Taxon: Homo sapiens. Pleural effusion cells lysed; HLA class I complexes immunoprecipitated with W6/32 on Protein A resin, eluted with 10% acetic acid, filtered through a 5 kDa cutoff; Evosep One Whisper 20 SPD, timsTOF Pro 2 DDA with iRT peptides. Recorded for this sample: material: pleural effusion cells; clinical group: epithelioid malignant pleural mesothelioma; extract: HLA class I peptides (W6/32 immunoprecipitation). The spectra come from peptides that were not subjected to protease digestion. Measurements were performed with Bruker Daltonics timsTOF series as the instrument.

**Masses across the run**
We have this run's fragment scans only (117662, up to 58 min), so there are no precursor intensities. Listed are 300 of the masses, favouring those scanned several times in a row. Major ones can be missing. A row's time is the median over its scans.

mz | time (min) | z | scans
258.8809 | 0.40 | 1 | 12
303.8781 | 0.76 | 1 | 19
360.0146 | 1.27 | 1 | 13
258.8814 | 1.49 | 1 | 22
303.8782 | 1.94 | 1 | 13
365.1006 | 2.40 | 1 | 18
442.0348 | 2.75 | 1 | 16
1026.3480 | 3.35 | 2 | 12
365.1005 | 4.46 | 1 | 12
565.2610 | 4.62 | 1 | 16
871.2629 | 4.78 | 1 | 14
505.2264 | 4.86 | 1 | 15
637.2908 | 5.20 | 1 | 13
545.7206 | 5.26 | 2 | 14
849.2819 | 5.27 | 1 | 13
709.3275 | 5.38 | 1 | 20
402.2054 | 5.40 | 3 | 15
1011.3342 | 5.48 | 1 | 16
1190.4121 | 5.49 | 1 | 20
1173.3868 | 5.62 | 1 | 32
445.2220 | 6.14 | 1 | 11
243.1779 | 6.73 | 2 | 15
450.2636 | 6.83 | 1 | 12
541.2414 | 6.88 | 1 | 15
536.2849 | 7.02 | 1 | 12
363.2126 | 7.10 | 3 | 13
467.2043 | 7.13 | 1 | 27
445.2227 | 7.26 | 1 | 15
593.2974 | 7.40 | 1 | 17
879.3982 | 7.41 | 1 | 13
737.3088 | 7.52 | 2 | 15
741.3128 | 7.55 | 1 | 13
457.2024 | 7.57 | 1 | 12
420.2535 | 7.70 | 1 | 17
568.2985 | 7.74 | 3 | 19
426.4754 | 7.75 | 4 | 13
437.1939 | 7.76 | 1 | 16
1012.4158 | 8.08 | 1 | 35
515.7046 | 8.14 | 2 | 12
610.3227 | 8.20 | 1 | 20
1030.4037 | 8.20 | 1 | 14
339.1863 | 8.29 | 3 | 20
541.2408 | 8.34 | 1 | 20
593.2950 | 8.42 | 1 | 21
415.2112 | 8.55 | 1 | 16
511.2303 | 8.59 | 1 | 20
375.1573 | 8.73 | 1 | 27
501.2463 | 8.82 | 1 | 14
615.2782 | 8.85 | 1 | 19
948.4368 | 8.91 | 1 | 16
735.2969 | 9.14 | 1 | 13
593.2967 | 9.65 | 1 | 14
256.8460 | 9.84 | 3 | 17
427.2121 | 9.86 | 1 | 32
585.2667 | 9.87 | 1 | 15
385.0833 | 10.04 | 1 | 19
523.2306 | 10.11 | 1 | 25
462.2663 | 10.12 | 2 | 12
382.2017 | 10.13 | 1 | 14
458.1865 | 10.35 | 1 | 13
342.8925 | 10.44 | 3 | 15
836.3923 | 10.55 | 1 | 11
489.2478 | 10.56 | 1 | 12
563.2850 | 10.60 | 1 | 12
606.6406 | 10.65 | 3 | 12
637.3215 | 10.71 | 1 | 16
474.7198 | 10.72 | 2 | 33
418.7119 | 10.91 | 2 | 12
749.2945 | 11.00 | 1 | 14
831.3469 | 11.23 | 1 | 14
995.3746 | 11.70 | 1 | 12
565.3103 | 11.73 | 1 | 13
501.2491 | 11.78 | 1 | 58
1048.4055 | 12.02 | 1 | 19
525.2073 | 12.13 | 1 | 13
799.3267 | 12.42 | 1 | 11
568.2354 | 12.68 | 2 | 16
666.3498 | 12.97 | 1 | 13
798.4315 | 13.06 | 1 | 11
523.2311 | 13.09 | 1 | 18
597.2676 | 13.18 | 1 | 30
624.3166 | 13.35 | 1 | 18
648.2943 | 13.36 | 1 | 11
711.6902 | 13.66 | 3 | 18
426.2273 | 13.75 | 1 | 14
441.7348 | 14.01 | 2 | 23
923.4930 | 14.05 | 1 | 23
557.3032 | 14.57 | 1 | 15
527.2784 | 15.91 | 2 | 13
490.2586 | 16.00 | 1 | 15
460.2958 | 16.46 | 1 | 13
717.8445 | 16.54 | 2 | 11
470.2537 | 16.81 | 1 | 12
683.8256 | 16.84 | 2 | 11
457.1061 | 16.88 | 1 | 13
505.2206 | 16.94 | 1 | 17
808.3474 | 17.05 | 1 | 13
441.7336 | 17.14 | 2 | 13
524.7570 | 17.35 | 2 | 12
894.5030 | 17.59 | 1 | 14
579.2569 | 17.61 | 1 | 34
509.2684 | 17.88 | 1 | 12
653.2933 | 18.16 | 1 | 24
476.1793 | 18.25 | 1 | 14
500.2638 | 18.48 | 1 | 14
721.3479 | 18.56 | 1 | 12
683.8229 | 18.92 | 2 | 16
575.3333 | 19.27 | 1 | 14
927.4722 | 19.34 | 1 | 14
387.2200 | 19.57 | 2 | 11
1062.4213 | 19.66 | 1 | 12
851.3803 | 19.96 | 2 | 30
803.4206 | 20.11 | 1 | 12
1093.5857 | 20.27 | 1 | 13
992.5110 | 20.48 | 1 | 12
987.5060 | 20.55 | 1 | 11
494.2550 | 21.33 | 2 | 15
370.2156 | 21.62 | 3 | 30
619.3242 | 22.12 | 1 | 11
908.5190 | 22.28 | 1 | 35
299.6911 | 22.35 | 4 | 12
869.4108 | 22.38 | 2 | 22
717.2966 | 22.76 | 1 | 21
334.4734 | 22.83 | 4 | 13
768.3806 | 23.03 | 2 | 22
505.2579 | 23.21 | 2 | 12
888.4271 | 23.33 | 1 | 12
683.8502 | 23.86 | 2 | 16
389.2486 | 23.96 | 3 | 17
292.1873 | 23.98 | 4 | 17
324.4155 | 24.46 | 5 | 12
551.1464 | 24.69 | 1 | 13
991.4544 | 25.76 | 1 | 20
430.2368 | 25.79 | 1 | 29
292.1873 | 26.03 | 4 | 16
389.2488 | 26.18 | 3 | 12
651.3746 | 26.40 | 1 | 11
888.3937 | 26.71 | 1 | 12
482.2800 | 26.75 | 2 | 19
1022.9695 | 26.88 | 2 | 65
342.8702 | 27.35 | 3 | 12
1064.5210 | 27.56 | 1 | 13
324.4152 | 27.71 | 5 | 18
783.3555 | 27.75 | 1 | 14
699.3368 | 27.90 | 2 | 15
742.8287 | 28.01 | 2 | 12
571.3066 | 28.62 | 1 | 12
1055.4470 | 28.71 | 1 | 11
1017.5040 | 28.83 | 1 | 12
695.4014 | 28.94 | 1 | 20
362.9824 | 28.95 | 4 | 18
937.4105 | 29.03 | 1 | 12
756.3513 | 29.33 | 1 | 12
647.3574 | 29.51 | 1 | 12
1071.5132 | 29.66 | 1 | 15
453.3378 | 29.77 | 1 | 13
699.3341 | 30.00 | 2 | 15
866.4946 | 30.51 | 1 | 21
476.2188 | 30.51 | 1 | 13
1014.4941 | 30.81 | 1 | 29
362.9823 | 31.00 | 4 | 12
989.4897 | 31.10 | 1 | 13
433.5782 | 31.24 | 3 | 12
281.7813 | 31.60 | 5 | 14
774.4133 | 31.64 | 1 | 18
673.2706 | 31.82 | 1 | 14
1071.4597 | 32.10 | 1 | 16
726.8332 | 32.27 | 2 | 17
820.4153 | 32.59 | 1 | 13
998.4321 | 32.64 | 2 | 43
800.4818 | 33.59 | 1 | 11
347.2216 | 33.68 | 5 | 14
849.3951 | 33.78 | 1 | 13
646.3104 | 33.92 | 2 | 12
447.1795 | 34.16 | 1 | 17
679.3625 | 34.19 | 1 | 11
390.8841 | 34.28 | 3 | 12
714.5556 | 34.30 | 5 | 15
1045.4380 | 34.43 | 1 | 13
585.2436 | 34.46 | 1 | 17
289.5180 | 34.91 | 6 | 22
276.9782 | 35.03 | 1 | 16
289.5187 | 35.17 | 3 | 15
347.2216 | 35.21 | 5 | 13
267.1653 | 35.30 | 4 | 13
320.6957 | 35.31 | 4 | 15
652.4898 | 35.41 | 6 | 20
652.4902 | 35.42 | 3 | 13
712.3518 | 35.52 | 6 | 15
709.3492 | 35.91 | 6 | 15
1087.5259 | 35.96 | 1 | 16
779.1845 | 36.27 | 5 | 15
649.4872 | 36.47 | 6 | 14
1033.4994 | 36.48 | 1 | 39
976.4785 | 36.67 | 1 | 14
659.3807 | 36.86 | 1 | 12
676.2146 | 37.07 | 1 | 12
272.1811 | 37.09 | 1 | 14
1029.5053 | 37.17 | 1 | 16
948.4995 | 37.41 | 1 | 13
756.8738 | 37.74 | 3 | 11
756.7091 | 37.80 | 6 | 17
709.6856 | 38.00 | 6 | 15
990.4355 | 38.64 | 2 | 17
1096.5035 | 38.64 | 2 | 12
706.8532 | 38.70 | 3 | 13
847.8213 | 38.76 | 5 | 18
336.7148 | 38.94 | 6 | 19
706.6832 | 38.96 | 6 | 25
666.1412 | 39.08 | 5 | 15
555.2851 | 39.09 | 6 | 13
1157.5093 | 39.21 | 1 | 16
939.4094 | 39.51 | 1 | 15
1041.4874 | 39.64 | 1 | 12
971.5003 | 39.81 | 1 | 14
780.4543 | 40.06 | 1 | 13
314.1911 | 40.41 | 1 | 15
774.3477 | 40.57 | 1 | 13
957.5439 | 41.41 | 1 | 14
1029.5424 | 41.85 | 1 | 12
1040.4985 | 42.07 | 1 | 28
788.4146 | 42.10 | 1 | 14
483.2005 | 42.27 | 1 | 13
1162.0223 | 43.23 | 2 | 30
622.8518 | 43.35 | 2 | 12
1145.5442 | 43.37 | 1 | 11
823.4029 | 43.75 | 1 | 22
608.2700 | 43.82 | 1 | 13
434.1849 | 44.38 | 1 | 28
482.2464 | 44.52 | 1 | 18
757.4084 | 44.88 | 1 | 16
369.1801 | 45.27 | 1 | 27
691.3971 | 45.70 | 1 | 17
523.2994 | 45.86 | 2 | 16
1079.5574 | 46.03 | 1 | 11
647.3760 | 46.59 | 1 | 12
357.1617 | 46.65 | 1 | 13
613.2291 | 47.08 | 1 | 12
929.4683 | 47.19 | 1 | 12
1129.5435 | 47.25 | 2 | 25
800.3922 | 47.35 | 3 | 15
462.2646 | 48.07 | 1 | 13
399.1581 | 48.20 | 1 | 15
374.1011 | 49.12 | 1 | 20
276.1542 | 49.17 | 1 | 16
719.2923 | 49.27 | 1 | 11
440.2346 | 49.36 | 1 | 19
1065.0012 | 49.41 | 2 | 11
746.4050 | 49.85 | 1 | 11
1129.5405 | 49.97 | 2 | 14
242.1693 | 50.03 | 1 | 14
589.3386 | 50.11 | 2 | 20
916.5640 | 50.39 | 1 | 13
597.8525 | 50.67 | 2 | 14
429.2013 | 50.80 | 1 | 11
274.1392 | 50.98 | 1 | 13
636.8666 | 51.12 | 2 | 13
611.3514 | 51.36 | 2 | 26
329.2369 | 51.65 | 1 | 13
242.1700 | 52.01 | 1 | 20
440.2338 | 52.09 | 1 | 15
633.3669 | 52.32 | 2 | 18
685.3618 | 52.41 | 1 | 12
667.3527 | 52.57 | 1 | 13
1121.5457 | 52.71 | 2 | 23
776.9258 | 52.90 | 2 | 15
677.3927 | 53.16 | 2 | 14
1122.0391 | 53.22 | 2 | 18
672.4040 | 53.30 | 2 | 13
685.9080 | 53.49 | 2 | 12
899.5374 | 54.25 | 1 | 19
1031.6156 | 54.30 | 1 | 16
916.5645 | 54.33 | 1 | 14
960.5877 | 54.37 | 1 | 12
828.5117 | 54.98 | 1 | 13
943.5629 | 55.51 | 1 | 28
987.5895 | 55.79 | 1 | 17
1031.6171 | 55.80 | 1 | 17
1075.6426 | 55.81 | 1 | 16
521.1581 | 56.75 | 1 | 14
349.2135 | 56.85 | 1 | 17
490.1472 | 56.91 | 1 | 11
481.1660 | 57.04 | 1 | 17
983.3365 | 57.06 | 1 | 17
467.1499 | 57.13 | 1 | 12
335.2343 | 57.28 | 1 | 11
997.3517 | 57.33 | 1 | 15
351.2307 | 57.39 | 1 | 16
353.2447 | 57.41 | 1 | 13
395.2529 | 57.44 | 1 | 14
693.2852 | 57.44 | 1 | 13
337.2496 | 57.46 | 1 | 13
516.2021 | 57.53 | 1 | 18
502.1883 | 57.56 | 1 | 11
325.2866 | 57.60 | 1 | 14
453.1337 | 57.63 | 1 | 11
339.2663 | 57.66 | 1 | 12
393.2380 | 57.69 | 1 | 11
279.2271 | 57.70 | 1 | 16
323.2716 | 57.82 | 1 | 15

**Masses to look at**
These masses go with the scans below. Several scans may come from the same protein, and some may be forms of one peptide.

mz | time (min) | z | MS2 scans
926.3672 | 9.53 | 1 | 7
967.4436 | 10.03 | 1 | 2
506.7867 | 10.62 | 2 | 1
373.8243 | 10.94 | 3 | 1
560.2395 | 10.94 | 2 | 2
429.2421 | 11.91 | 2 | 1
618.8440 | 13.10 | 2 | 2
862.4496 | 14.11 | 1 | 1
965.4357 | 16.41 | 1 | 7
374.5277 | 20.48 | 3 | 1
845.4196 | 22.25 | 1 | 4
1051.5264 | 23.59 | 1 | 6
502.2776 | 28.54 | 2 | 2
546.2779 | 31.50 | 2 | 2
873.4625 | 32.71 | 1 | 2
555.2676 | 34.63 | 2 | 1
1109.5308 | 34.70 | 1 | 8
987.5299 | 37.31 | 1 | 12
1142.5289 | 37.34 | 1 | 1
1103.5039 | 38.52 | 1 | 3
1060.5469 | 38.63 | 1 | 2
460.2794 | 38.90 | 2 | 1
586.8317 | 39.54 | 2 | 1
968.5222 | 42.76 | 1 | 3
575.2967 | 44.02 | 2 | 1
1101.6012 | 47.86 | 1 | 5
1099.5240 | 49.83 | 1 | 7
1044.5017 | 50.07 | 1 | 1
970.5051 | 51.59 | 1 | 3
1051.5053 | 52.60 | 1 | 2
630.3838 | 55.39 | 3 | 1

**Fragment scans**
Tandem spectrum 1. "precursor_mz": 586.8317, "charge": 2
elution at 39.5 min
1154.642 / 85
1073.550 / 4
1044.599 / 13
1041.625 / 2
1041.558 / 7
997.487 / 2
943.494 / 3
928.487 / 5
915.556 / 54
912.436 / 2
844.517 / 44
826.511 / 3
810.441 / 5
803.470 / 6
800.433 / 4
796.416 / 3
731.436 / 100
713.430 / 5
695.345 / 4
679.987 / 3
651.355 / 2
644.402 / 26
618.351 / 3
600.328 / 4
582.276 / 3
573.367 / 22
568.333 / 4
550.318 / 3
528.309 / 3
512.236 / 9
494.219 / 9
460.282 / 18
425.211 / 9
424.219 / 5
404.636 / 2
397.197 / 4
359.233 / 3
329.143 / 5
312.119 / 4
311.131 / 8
Identified fragments: {"b3-H2O+": 311.131, "b3-NH3+": 312.119, "b3+": 329.143, "y3+": 359.233, "b4-H2O+": 424.219, "y4+": 460.282, "b5-NH3+": 512.236, "y5+": 573.367, "b6-H2O+": 582.276, "y6+": 644.402, "y7-H2O+": 713.430, "y7+": 731.436, "b8-H2O+": 796.416, "y8-H2O+": 826.511, "y8+": 844.517, "y9+": 915.556, "b10+": 1041.558, "y10+": 1044.599}
Best candidate: QEALSALTARL
Probability: 0.99

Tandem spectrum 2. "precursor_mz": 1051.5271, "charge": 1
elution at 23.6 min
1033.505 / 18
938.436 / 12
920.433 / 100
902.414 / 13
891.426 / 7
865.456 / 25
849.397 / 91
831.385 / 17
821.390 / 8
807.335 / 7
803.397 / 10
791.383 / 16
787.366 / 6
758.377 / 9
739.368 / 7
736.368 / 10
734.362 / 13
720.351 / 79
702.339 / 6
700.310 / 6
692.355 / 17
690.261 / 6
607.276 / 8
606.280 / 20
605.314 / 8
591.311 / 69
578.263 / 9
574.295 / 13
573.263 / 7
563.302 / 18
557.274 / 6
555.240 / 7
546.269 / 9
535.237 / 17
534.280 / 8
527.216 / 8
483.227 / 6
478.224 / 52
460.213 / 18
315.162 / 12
Identified fragments: {"b3+": 315.162, "b4-H2O+": 460.213, "b4+": 478.224, "int. EKYI": 534.280, "int. YIEE": 535.237, "y5+": 574.295, "b5+": 591.311, "a6+": 692.355, "b6-H2O+": 702.339, "b6+": 720.351, "a7+": 821.390, "b7-H2O+": 831.385, "b7+": 849.397, "y7+": 865.456, "b8-H2O+": 902.414, "b8+": 920.433, "p-H2O+": 1033.505}
Best candidate: GEKYIEEAL
Probability: 0.99

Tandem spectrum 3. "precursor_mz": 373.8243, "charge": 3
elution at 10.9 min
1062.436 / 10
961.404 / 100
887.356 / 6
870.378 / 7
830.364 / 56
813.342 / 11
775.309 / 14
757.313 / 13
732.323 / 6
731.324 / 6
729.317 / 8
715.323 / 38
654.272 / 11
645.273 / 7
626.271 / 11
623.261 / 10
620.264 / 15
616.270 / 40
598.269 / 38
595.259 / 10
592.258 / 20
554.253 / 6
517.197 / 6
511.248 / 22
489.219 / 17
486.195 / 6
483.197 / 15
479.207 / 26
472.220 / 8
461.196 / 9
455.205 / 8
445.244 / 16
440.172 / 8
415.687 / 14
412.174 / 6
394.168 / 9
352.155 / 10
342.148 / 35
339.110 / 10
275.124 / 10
Identified fragments: {"int. HH": 275.124, "y2+": 342.148, "int. DVH": 352.155, "int. HHH": 412.174, "y6++": 415.687, "y3-H2O+": 461.196, "y3+": 479.207, "int. MDVH": 483.197, "b5-H2O+": 486.195, "int. DVHH": 489.219, "int. VHHH": 511.248, "y4+": 616.270, "b6-H2O+": 623.261, "y5+": 715.323, "y6+": 830.364, "y7+": 961.404, "y8+": 1062.436}
Best candidate: GTMDVHHHW
Probability: 0.90

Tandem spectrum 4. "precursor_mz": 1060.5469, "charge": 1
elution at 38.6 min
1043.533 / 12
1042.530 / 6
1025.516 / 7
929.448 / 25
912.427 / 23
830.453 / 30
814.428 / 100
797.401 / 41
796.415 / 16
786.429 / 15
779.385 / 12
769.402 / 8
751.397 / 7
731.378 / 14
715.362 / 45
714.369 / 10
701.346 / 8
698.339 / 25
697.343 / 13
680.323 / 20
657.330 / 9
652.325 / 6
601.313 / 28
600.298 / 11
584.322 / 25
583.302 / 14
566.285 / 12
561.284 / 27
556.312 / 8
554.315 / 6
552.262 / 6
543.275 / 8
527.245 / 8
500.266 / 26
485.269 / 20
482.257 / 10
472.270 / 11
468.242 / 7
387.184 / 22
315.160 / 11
Identified fragments: {"int. TNV": 315.160, "b4+": 387.184, "a5+": 472.270, "b5-H2O+": 482.257, "b5+": 500.266, "y5-H2O+": 543.275, "y5+": 561.284, "b6-H2O+": 583.302, "b6+": 601.313, "b7-H2O+": 697.343, "b7+": 715.362, "a8+": 786.429, "b8-H2O+": 796.415, "b8-NH3+": 797.401, "b8+": 814.428, "y8+": 830.453, "b9-NH3+": 912.427, "b9+": 929.448, "p-H2O+": 1042.530}
Best candidate: TEVGITNVDL
Probability: 0.99

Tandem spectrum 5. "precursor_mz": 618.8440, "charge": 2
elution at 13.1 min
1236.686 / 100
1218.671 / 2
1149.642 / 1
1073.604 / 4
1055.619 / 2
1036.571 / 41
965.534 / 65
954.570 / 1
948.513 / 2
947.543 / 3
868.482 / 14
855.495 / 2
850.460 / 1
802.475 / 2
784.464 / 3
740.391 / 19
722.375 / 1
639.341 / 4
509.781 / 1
Identified fragments: {"y9-H2O++": 509.781, "y5+": 639.341, "y6-H2O+": 722.375, "y6+": 740.391, "y7-H2O+": 850.460, "b8+": 855.495, "y7+": 868.482, "y8-H2O+": 947.543, "y8-NH3+": 948.513, "b9+": 954.570, "y8+": 965.534, "y9+": 1036.571, "b10+": 1055.619, "y10+": 1149.642, "p+": 1236.686}
Best candidate: SIAPKTTRVTY
Probability: 0.99

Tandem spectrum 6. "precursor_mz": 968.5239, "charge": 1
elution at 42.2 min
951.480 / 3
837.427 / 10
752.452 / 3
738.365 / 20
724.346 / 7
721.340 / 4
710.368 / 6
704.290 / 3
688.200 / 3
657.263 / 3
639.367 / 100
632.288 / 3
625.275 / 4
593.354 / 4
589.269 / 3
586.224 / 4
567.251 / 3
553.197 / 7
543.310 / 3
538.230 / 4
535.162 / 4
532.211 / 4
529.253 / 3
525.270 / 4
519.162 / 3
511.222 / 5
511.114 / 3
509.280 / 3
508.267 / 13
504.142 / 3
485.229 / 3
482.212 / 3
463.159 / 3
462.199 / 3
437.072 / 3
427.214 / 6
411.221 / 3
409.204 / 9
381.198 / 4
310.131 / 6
Identified fragments: {"b4-H2O+": 409.204, "int. PDVV": 411.221, "b4+": 427.214, "int. PPDVV": 508.267, "y6+": 639.367, "a7+": 710.368, "b7+": 738.365, "y7+": 752.452, "b8+": 837.427, "p-NH3+": 951.480}
Best candidate: SEIPPDVVL
Probability: 0.85
Not ruled out: DLTPVDPVL, probability 0.10

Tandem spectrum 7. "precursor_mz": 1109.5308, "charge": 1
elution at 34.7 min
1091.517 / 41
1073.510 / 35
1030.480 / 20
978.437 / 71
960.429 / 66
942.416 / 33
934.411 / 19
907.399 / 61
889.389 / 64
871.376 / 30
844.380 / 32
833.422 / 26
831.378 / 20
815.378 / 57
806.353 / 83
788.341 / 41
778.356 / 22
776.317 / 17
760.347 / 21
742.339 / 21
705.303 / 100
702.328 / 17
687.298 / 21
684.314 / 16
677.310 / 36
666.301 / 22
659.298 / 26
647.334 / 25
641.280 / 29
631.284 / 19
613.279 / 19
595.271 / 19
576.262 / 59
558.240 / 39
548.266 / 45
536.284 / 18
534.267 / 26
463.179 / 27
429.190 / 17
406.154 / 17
Identified fragments: {"b3+": 406.154, "int. EEGL": 429.190, "b4+": 463.179, "y5+": 534.267, "a5+": 548.266, "b5+": 576.262, "a6+": 677.310, "b6-H2O+": 687.298, "b6+": 705.303, "a7+": 778.356, "b7-H2O+": 788.341, "b7+": 806.353, "y8+": 833.422, "b8-H2O+": 889.389, "b8+": 907.399, "b9-H2O+": 960.429, "b9+": 978.437, "p-H2O+": 1091.517}
Best candidate: FEEGLETTAL
Probability: 0.99

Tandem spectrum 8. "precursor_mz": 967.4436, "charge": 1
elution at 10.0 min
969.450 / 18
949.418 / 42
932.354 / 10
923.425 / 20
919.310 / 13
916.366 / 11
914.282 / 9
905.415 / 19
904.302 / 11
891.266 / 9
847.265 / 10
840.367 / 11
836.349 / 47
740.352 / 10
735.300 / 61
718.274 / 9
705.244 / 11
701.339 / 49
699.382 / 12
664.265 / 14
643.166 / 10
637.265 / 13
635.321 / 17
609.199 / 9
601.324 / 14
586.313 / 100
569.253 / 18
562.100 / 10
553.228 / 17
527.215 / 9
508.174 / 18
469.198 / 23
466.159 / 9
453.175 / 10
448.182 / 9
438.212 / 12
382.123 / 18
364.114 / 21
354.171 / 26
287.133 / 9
Identified fragments: {"int. PGQA": 354.171, "y6+": 586.313, "b6+": 664.265, "y7+": 701.339, "b7-NH3+": 718.274, "b7+": 735.300, "b8+": 836.349, "p-H2O+": 949.418}
Best candidate: HEDPGQATL
Probability: 0.99

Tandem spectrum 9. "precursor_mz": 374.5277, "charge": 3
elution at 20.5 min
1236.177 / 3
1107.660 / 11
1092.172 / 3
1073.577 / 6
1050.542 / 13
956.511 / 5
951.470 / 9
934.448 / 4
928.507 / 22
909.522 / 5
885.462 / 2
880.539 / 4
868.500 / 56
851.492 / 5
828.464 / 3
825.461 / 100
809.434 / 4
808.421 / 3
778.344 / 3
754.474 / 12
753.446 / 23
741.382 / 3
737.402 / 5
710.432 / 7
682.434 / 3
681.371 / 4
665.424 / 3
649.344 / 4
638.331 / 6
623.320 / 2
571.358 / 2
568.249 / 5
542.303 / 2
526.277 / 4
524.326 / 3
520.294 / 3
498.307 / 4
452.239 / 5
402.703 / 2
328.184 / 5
Identified fragments: {"y4+": 568.249, "a6+": 682.434, "b6+": 710.432, "y6-NH3+": 778.344, "b7+": 825.461, "a8+": 928.507, "y7-NH3+": 934.448, "y7+": 951.470, "b8+": 956.511, "y8+": 1050.542}
Best candidate: AVRQVRDMF
Probability: 0.85
Not ruled out: something unlisted, probability 0.15

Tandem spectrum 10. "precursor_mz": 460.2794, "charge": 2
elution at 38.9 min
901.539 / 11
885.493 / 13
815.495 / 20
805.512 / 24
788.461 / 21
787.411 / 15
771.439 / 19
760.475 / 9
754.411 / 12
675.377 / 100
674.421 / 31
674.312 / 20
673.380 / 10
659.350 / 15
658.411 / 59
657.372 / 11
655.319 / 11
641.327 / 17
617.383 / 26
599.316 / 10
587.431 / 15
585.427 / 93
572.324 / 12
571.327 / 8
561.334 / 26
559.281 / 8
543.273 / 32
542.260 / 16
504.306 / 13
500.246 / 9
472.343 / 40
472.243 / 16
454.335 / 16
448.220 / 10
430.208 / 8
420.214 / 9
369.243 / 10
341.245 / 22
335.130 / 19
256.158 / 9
Identified fragments: {"b3+": 335.130, "a4+": 420.214, "b4-H2O+": 430.208, "b4+": 448.220, "y4-H2O+": 454.335, "y4+": 472.343, "int. YIKV": 504.306, "b5-NH3+": 559.281, "y5+": 585.427, "b6-H2O+": 657.372, "b6+": 675.377, "a7+": 760.475, "b7-NH3+": 771.439, "b7+": 788.461, "y7+": 805.512}
Best candidate: NGYIKVLL
Probability: 0.99

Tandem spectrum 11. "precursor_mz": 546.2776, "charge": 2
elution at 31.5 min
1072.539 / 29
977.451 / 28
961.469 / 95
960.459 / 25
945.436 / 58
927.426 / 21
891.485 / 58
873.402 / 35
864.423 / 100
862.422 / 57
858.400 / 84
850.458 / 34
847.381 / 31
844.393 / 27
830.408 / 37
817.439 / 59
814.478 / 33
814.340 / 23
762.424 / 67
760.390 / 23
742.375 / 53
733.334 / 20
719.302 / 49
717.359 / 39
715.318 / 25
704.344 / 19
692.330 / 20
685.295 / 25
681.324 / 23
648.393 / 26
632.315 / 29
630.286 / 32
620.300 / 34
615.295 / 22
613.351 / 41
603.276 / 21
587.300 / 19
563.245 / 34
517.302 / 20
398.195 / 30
Identified fragments: {"y5+": 648.393, "b6+": 719.302, "y6+": 762.424, "b7+": 847.381, "y7+": 891.485, "b8+": 960.459}
Best candidate: AEENFQKLL
Probability: 0.90

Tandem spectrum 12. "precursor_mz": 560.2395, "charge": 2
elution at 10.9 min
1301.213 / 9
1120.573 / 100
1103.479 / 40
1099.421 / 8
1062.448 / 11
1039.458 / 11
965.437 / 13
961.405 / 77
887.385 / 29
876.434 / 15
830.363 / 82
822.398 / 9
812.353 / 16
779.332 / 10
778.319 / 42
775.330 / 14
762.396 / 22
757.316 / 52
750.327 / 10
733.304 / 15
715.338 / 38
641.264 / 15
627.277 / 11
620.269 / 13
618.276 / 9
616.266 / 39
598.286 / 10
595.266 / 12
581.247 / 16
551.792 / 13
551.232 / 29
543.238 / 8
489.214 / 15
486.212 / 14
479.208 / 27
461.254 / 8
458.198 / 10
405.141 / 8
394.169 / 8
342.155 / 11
Same neutral mass as scan 3, in a different charge state and at about the same time. Recurring here: that scan's y2+, y3+, y4+, y5+, y6+, y7+ and y8+.
Identified fragments: {"y2+": 342.155, "b4+": 405.141, "b8++": 458.198, "y3+": 479.208, "int. DVHH": 489.214, "p-H2O++": 551.232, "y4+": 616.266, "b6+": 641.264, "y5+": 715.338, "a7+": 750.327, "b7+": 778.319, "b7+ M+1": 779.332, "y6-H2O+": 812.353, "y6+": 830.363, "y7+": 961.405, "y8+": 1062.448}
Best candidate: GTMDVHHHW
Probability: 0.99

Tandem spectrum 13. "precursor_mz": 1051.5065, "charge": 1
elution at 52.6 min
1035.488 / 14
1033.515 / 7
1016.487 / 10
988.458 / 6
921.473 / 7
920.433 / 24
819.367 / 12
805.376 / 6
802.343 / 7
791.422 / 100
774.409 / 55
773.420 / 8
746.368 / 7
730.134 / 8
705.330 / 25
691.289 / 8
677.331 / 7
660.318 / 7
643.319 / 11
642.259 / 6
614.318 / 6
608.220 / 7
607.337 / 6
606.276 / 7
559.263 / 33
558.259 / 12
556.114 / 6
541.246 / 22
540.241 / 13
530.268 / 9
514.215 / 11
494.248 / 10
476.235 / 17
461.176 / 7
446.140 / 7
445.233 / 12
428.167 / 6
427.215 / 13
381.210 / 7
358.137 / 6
Identified fragments: {"b3+": 358.137, "int. EPSI": 427.215, "y4-H2O+": 476.235, "y4+": 494.248, "a5+": 530.268, "b5-H2O+": 540.241, "b5+": 558.259, "y5+": 607.337, "y6-NH3+": 677.331, "b6+": 705.330, "y7-H2O+": 773.420, "y7-NH3+": 774.409, "y7+": 791.422, "b7-NH3+": 802.343, "b7+": 819.367, "b8+": 920.433, "p-H2O+": 1033.515}
Best candidate: MEPSIFNTL
Probability: 0.99

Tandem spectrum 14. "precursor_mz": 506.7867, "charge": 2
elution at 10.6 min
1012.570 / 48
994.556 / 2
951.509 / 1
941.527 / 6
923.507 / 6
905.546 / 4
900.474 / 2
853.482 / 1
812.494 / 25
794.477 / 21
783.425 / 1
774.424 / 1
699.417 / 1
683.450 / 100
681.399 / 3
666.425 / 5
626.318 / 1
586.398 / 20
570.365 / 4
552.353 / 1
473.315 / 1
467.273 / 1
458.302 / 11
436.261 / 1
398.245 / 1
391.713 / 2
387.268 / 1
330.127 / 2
Identified fragments: {"b3+": 330.127, "y3+": 387.268, "b7++": 391.713, "y4+": 458.302, "int. PKARV": 552.353, "y5+": 586.398, "b6+": 626.318, "y6-NH3+": 666.425, "y6+": 683.450, "y7-H2O+": 794.477, "y7+": 812.494, "y8-H2O+": 923.507, "y8+": 941.527, "p+": 1012.570}
Best candidate: AEEPKARVL
Probability: 0.99

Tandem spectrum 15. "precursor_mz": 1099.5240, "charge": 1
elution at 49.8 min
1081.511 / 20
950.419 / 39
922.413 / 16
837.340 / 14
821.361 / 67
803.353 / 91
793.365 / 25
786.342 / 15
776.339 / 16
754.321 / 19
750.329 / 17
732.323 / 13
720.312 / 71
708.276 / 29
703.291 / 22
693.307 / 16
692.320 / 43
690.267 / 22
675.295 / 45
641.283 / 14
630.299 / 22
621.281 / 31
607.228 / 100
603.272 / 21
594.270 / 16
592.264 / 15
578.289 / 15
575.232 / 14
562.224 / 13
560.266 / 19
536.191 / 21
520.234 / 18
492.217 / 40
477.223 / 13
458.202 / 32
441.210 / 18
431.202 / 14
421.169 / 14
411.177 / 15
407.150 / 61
Identified fragments: {"int. YQD": 407.150, "int. EYQ": 421.169, "b4+": 492.217, "int. YQDL": 520.234, "int. EYQD": 536.191, "b5+": 607.228, "a6+": 692.320, "b6-NH3+": 703.291, "b6+": 720.312, "a7+": 793.365, "b7-H2O+": 803.353, "b7+": 821.361, "b8-H2O+": 950.419, "p-H2O+": 1081.511}
Best candidate: AEYQDLTFL
Probability: 0.99

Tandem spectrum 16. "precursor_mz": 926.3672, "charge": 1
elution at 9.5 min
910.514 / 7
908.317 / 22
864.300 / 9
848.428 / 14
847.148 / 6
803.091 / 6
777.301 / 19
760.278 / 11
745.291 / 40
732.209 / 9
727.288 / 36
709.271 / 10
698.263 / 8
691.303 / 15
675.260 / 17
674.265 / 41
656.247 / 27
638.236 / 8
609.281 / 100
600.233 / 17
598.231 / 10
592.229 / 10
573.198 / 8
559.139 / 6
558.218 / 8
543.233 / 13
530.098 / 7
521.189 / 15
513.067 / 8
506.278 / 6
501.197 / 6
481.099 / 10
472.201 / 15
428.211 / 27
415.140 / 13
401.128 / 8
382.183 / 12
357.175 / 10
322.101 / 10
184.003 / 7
Identified fragments: {"int. PTGT": 357.175, "b4+": 415.140, "int. PTGTA": 428.211, "y6+": 609.281, "b7-H2O+": 656.247, "b7+": 674.265, "b7+ M+1": 675.260, "b8-H2O+": 727.288, "b8+": 745.291}
Best candidate: DSDPTGTAY
Probability: 0.99

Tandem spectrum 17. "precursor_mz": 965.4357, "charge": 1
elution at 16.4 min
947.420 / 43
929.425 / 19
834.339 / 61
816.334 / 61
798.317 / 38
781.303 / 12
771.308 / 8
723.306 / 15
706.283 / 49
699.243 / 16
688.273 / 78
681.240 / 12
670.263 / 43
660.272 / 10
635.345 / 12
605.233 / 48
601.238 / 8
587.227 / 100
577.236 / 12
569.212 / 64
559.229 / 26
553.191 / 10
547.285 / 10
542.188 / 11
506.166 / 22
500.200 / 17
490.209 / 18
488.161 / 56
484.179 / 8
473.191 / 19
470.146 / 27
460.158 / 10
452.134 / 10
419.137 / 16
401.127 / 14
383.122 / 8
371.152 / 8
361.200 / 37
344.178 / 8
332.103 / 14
Identified fragments: {"b3+": 332.103, "y3+": 361.200, "b4-H2O+": 401.127, "b4+": 419.137, "b5-H2O+": 488.161, "b5+": 506.166, "a6+": 577.236, "b6-H2O+": 587.227, "b6+": 605.233, "b7-H2O+": 688.273, "b7+": 706.283, "b8-H2O+": 816.334, "b8+": 834.339, "p-H2O+": 947.420}
Best candidate: SEDSSVTQI
Probability: 0.99

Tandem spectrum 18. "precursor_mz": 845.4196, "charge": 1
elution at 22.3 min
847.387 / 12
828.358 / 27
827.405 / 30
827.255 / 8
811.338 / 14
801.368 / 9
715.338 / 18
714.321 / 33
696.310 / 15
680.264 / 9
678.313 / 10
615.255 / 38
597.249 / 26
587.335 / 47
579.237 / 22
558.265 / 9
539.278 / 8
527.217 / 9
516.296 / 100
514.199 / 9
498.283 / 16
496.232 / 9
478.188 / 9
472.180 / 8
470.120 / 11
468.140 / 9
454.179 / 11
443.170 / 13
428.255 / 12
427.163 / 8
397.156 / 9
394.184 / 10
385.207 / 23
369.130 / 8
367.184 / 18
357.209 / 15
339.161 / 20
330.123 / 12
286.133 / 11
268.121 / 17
Identified fragments: {"int. PST-H2O": 268.121, "int. PST": 286.133, "b3+": 330.123, "int. PSTV": 385.207, "y5-H2O+": 498.283, "b5+": 514.199, "y5+": 516.296, "y6+": 587.335, "b6-H2O+": 597.249, "b6+": 615.255, "b7-H2O+": 696.310, "b7+": 714.321, "p-H2O+": 827.405}
Best candidate: EEAPSTVL
Probability: 0.95

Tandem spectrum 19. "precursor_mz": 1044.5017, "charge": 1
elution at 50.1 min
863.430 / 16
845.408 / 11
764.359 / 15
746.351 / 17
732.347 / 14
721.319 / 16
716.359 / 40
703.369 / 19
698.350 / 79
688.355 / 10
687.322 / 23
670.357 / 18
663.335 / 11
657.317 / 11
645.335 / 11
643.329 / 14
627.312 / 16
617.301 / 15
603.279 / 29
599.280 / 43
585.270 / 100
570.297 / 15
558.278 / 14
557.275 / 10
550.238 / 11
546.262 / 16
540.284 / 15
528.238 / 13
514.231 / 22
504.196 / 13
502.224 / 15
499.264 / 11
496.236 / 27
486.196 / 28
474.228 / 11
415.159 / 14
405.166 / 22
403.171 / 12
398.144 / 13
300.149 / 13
Identified fragments: {"b3+": 300.149, "a5+": 474.228, "b5+": 502.224, "b6-H2O+": 585.270, "b6+": 603.279, "a7+": 688.355, "b7-H2O+": 698.350, "b7+": 716.359, "b8-H2O+": 845.408, "b8+": 863.430}
Best candidate: VAEMATLFY
Probability: 0.99

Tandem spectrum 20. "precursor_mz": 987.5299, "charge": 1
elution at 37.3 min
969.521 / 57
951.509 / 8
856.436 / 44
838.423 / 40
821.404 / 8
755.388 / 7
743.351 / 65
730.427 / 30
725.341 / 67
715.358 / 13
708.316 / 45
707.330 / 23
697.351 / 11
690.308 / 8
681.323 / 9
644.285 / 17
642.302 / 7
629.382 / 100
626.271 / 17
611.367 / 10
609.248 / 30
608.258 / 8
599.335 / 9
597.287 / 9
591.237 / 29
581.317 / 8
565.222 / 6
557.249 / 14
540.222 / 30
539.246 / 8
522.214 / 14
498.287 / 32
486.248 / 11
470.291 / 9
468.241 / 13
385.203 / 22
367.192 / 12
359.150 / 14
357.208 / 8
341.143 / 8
Identified fragments: {"b3+": 359.150, "int. PTSV": 385.203, "int. PTSVL": 498.287, "b5-H2O+": 539.246, "b5-NH3+": 540.222, "b5+": 557.249, "y6-H2O+": 611.367, "b6-H2O+": 626.271, "y6+": 629.382, "b6+": 644.285, "a7+": 715.358, "b7-H2O+": 725.341, "y7+": 730.427, "b7+": 743.351, "b8-H2O+": 838.423, "b8+": 856.436, "p-H2O+": 969.521}
Best candidate: QETPTSVLL
Probability: 0.99

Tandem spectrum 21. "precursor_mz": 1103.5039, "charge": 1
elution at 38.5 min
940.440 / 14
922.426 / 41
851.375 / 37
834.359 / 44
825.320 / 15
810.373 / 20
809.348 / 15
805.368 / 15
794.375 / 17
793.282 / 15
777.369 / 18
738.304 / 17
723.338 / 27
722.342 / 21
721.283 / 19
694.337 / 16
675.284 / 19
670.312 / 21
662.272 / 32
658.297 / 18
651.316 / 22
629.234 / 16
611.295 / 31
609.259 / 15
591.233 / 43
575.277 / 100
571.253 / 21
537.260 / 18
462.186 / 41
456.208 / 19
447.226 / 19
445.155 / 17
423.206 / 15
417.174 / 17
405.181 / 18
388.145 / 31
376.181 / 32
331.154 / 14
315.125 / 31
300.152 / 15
Identified fragments: {"int. IDA": 300.152, "int. DAQ": 315.125, "b3+": 376.181, "b4+": 447.226, "int. DAQF": 462.186, "b5+": 575.277, "b6+": 722.342, "y7-H2O+": 825.320, "b7-NH3+": 834.359, "b7+": 851.375, "b8+": 922.426}
Best candidate: FIDAQFEAY
Probability: 0.99

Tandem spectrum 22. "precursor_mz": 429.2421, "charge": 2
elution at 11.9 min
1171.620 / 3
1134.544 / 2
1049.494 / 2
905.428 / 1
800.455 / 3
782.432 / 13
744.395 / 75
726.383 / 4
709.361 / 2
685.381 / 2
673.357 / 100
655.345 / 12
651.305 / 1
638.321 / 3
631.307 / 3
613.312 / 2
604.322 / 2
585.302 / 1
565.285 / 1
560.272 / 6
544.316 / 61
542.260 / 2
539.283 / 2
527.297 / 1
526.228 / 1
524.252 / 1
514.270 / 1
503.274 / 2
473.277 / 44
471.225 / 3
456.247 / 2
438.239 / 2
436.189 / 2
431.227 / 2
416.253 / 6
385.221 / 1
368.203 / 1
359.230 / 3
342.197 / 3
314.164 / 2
Identified fragments: {"b3+": 314.164, "y3+": 359.230, "y4+": 416.253, "y5-NH3+": 456.247, "y5+": 473.277, "y6-NH3+": 527.297, "y6+": 544.316, "b7-NH3+": 638.321, "b7+": 655.345, "y7+": 673.357, "b8-NH3+": 709.361, "b8+": 726.383, "y8+": 744.395}
Best candidate: LAEAGGRAL
Probability: 0.99

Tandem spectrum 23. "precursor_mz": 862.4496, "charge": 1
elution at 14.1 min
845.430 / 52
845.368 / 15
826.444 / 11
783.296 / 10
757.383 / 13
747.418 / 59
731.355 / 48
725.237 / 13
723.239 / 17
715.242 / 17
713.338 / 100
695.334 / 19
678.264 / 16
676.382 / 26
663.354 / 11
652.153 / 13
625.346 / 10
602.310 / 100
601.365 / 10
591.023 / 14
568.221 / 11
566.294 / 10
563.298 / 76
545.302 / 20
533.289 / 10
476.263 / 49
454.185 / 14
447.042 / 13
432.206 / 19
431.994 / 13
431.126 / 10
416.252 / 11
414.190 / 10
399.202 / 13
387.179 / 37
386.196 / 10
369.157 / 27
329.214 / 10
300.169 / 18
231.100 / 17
Identified fragments: {"int. ISK": 329.214, "b4+": 387.179, "int. ISKS": 416.252, "int. SKSE": 432.206, "y4+": 476.263, "y5+": 563.298, "b6+": 602.310, "y6+": 676.382, "b7-H2O+": 713.338, "b7+": 731.355, "y7+": 747.418}
Best candidate: DAISKSEL
Probability: 0.99

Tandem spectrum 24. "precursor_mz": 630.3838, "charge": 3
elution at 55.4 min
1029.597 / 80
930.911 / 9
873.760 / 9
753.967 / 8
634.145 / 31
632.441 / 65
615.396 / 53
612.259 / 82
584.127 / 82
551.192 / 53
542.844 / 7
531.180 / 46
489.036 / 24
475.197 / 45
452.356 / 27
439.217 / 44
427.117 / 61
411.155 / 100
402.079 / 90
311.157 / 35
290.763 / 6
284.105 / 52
Identified fragments: no ion series assigned
Best candidate: unknown

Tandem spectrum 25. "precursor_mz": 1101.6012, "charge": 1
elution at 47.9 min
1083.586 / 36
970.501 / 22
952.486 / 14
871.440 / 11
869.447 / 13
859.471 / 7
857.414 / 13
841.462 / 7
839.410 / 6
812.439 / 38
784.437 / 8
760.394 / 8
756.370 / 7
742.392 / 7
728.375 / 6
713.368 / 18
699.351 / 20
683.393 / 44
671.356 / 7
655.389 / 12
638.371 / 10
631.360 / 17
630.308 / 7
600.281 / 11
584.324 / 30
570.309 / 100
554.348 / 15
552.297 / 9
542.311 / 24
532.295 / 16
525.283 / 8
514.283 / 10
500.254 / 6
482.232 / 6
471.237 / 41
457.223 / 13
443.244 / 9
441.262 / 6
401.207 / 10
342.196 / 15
Identified fragments: {"b3+": 342.196, "int. VEVI": 441.262, "a4+": 443.244, "int. EVEV": 457.223, "b4+": 471.237, "y5-H2O+": 514.283, "y5+": 532.295, "a5+": 542.311, "b5-H2O+": 552.297, "b5+": 570.309, "y6+": 631.360, "a6+": 655.389, "b6+": 683.393, "y7-H2O+": 742.392, "y7+": 760.394, "a7+": 784.437, "b7+": 812.439, "y8-H2O+": 841.462, "y8+": 859.471, "b8+": 869.447, "b9-H2O+": 952.486, "b9+": 970.501, "p-H2O+": 1083.586}
Best candidate: LEVEVIEGTL
Probability: 0.99

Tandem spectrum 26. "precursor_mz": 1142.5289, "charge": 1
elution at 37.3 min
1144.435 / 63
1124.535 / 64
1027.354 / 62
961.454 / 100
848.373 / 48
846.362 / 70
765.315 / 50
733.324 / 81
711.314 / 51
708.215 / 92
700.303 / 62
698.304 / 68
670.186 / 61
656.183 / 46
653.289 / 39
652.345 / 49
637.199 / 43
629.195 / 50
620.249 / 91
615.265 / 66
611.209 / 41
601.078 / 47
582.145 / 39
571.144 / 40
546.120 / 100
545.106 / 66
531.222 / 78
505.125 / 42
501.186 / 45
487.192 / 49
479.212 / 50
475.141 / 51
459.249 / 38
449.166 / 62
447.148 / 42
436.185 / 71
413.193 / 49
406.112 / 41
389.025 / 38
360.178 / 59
Identified fragments: {"b5+": 620.249, "b6+": 733.324, "b7+": 848.373, "b8+": 961.454, "p-H2O+": 1124.535}
Best candidate: FSEQQLDLY
Probability: 0.80
Not ruled out: something unlisted, probability 0.20

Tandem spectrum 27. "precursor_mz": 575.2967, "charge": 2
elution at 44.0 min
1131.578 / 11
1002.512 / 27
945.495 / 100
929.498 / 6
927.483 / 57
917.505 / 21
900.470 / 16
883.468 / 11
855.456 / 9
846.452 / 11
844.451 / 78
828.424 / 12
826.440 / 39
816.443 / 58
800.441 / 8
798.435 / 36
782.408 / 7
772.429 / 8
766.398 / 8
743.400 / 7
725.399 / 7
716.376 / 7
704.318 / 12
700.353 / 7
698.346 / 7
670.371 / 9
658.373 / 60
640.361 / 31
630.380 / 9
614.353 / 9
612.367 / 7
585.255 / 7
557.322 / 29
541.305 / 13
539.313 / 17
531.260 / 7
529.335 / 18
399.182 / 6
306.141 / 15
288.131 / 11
Identified fragments: {"y2-H2O+": 288.131, "y2+": 306.141, "a5+": 529.335, "b5-H2O+": 539.313, "b5+": 557.322, "a6+": 630.380, "b6-H2O+": 640.361, "b6+": 658.373, "a7+": 816.443, "b7-H2O+": 826.440, "b7+": 844.451, "a8+": 917.505, "b8-H2O+": 927.483, "b8+": 945.495}
Best candidate: KLDTVTWTW
Probability: 0.99

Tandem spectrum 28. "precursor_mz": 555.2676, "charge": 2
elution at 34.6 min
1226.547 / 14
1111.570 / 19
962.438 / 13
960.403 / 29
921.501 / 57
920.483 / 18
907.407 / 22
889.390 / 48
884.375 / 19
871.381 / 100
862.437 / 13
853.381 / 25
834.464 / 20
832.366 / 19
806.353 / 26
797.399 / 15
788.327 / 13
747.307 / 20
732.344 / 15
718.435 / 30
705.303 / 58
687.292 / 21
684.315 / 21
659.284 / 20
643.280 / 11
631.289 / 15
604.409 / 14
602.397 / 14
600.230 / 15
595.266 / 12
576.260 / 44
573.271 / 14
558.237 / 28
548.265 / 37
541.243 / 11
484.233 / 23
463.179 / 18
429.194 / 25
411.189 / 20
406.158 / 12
Same neutral mass as scan 7, in a different charge state and at about the same time. Recurring here: scan 7's b3+, b4+, b5+, b6+, b7+ and b8+.
Identified fragments: {"b3+": 406.158, "int. EEGL": 429.194, "b4+": 463.179, "a5+": 548.265, "b5+": 576.260, "b6-H2O+": 687.292, "b6+": 705.303, "b7-H2O+": 788.327, "b7+": 806.353, "b8-H2O+": 889.390, "b8+": 907.407}
Best candidate: FEEGLETTAL
Probability: 0.99

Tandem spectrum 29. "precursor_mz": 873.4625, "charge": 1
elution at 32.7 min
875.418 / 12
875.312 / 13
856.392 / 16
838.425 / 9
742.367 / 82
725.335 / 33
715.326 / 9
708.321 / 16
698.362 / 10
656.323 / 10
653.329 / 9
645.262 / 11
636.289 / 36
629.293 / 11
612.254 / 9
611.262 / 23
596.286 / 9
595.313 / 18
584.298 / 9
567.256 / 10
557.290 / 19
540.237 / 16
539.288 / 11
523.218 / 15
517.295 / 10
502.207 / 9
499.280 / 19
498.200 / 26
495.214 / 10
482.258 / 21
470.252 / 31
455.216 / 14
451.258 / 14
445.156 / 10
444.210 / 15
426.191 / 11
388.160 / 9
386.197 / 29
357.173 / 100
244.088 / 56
Identified fragments: {"b2+": 244.088, "b3+": 357.173, "y4-H2O+": 386.197, "b4+": 470.252, "y5-H2O+": 499.280, "y5+": 517.295, "b5-H2O+": 539.288, "b5+": 557.290, "b6-H2O+": 653.329, "b7-NH3+": 725.335, "b7+": 742.367}
Best candidate: NEILSNAL
Probability: 0.70
Not ruled out: NEISNAIL, probability 0.15

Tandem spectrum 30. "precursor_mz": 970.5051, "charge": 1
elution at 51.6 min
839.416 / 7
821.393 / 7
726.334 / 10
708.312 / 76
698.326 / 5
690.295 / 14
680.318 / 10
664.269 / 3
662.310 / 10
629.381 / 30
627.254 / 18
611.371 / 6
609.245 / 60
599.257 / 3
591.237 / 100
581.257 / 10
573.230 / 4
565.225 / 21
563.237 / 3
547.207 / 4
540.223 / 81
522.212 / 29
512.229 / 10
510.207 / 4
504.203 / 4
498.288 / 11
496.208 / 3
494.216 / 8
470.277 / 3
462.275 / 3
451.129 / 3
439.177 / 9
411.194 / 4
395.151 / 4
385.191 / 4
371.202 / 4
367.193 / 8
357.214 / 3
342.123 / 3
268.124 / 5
Compared with scan 20, the neutral mass is about 17.02 Da lighter. The peaks in common include that scan's y6+. Moved by the same mass: that scan's b3+ to 342.123, b5+ to 540.223, b6+ to 627.254, b7+ to 726.334, b8+ to 839.416.
Identified fragments: {"b3+": 342.123, "b4+": 439.177, "int. PTSVL": 498.288, "a5+": 512.229, "b5-H2O+": 522.212, "b5+": 540.223, "a6+": 599.257, "b6-H2O+": 609.245, "y6-H2O+": 611.371, "b6+": 627.254, "y6+": 629.381, "a7+": 698.326, "b7-H2O+": 708.312, "b7+": 726.334, "b8-H2O+": 821.393, "b8+": 839.416}
Best candidate: (pyro)-QETPTSVLL
Probability: 0.99

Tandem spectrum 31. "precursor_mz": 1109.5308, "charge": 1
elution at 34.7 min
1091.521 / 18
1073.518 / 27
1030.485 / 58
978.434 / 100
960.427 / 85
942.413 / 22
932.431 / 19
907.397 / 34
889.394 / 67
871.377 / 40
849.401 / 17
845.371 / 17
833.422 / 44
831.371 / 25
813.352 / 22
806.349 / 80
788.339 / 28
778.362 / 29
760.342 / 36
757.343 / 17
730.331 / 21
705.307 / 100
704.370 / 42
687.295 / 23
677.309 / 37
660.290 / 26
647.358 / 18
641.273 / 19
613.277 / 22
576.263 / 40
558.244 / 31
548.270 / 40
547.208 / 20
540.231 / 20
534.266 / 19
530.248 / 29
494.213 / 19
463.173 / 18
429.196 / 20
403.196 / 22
Same precursor as scan 7 and at about the same time. Shared peaks include that scan's b4+, b5+, b6+, b7+, b8+, b9+, y5+ and y8+.
Identified fragments: {"int. EEGL": 429.196, "b4+": 463.173, "y5+": 534.266, "a5+": 548.270, "b5-H2O+": 558.244, "b5+": 576.263, "y6+": 647.358, "a6+": 677.309, "b6-H2O+": 687.295, "y7+": 704.370, "b6+": 705.307, "a7+": 778.362, "b7-H2O+": 788.339, "b7+": 806.349, "y8+": 833.422, "b8-H2O+": 889.394, "b8+": 907.397, "b9-H2O+": 960.427, "b9+": 978.434, "p-H2O+": 1091.521}
Best candidate: FEEGLETTAL
Probability: 0.99

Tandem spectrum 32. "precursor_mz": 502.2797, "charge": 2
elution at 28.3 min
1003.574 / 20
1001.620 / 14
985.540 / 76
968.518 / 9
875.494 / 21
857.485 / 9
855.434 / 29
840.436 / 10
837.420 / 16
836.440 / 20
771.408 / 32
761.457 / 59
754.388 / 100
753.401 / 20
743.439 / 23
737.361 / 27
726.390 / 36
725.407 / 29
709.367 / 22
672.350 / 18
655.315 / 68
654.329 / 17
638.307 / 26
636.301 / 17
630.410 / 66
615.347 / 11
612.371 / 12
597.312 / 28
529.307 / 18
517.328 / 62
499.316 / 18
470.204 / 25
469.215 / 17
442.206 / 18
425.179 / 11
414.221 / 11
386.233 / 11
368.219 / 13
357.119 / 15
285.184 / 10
Identified fragments: {"b3-NH3+": 357.119, "int. KGVT": 386.233, "b4-H2O+": 469.215, "b4-NH3+": 470.204, "y5-H2O+": 499.316, "y5+": 517.328, "b5-H2O+": 597.312, "y6+": 630.410, "b6-H2O+": 654.329, "b6-NH3+": 655.315, "b6+": 672.350, "y7-H2O+": 743.439, "b7-H2O+": 753.401, "b7-NH3+": 754.388, "y7+": 761.457, "b7+": 771.408, "b8-NH3+": 855.434, "y8-H2O+": 857.485, "y8+": 875.494}
Best candidate: QNMIKGVTL
Probability: 0.99

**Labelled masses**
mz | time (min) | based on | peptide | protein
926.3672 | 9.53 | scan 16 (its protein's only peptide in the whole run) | DSDPTGTAY | SUOX (rests on one peptide)
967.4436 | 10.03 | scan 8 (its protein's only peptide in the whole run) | HEDPGQATL | CHD6 (rests on one peptide)
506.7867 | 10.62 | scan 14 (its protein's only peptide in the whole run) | AEEPKARVL | CDC25B (rests on one peptide)
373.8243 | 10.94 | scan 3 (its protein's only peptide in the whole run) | GTMDVHHHW | TCAIM (rests on one peptide)
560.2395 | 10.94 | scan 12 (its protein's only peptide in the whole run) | GTMDVHHHW | TCAIM (rests on one peptide)
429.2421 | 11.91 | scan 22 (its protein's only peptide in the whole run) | LAEAGGRAL | SPG7 (rests on one peptide)
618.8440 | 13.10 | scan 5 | SIAPKTTRVTY | RPN2
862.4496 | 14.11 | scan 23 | DAISKSEL | SEPTIN6
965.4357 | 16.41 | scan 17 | SEDSSVTQI | RPN2
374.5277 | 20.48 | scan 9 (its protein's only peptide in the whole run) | AVRQVRDMF | GIMAP1 (rests on one peptide)
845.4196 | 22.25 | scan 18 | EEAPSTVL | RPN2
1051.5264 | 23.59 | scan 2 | GEKYIEEAL | IFIT1 (or a close relative)
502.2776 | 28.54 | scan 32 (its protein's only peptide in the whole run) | QNMIKGVTL | RPL9 (rests on one peptide)
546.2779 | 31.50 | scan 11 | AEENFQKLL | IFIT1
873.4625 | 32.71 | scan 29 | NEILSNAL (uncertain) | -
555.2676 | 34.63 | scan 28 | FEEGLETTAL | RPN2
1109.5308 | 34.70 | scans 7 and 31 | FEEGLETTAL | RPN2
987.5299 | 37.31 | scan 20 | QETPTSVLL | IFIT1
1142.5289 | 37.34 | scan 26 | FSEQQLDLY (uncertain) | SIPA1, if the peptide is right
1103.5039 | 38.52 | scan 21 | FIDAQFEAY | SEPTIN6
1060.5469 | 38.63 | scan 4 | TEVGITNVDL | RPN2
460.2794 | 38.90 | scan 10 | NGYIKVLL | IFIT1
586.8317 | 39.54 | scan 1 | QEALSALTARL | RPN2
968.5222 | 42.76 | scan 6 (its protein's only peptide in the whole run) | SEIPPDVVL | ERMP1 (rests on one peptide)
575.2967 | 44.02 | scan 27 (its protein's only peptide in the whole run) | KLDTVTWTW | LPCAT2 (rests on one peptide)
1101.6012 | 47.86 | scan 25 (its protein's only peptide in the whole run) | LEVEVIEGTL | TRMT112 (rests on one peptide)
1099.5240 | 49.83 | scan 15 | AEYQDLTFL | CIB1
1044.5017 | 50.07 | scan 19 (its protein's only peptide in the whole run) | VAEMATLFY | PAOX (rests on one peptide)
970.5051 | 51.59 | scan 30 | (pyro)-QETPTSVLL | IFIT1
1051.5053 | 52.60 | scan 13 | MEPSIFNTL | NELFCD
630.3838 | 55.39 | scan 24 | no label | -

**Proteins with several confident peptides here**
- Scans 1, 4, 5, 7, 17, 18, 28 and 31: 6 peptides of Dolichyl-diphosphooligosaccharide--protein glycosyltransferase subunit 2 (RPN2, P04844). These scans cover residues 117-125, 142-152, 201-210, 371-380, 388-398 and 508-515 of its 631 residues.
- Scans 2, 10, 11, 20 and 30: 4 peptides of Antiviral innate immune response effector IFIT1 (IFIT1, P09914). These scans cover residues 216-223, 236-244, 279-287 and 359-367 of its 478 residues. 1 of the peptides could also come from a close relative.
- Scans 21 and 23: 2 peptides of Septin-6 (SEPTIN6, Q14141). These scans cover residues 121-129 and 187-194 of its 434 residues.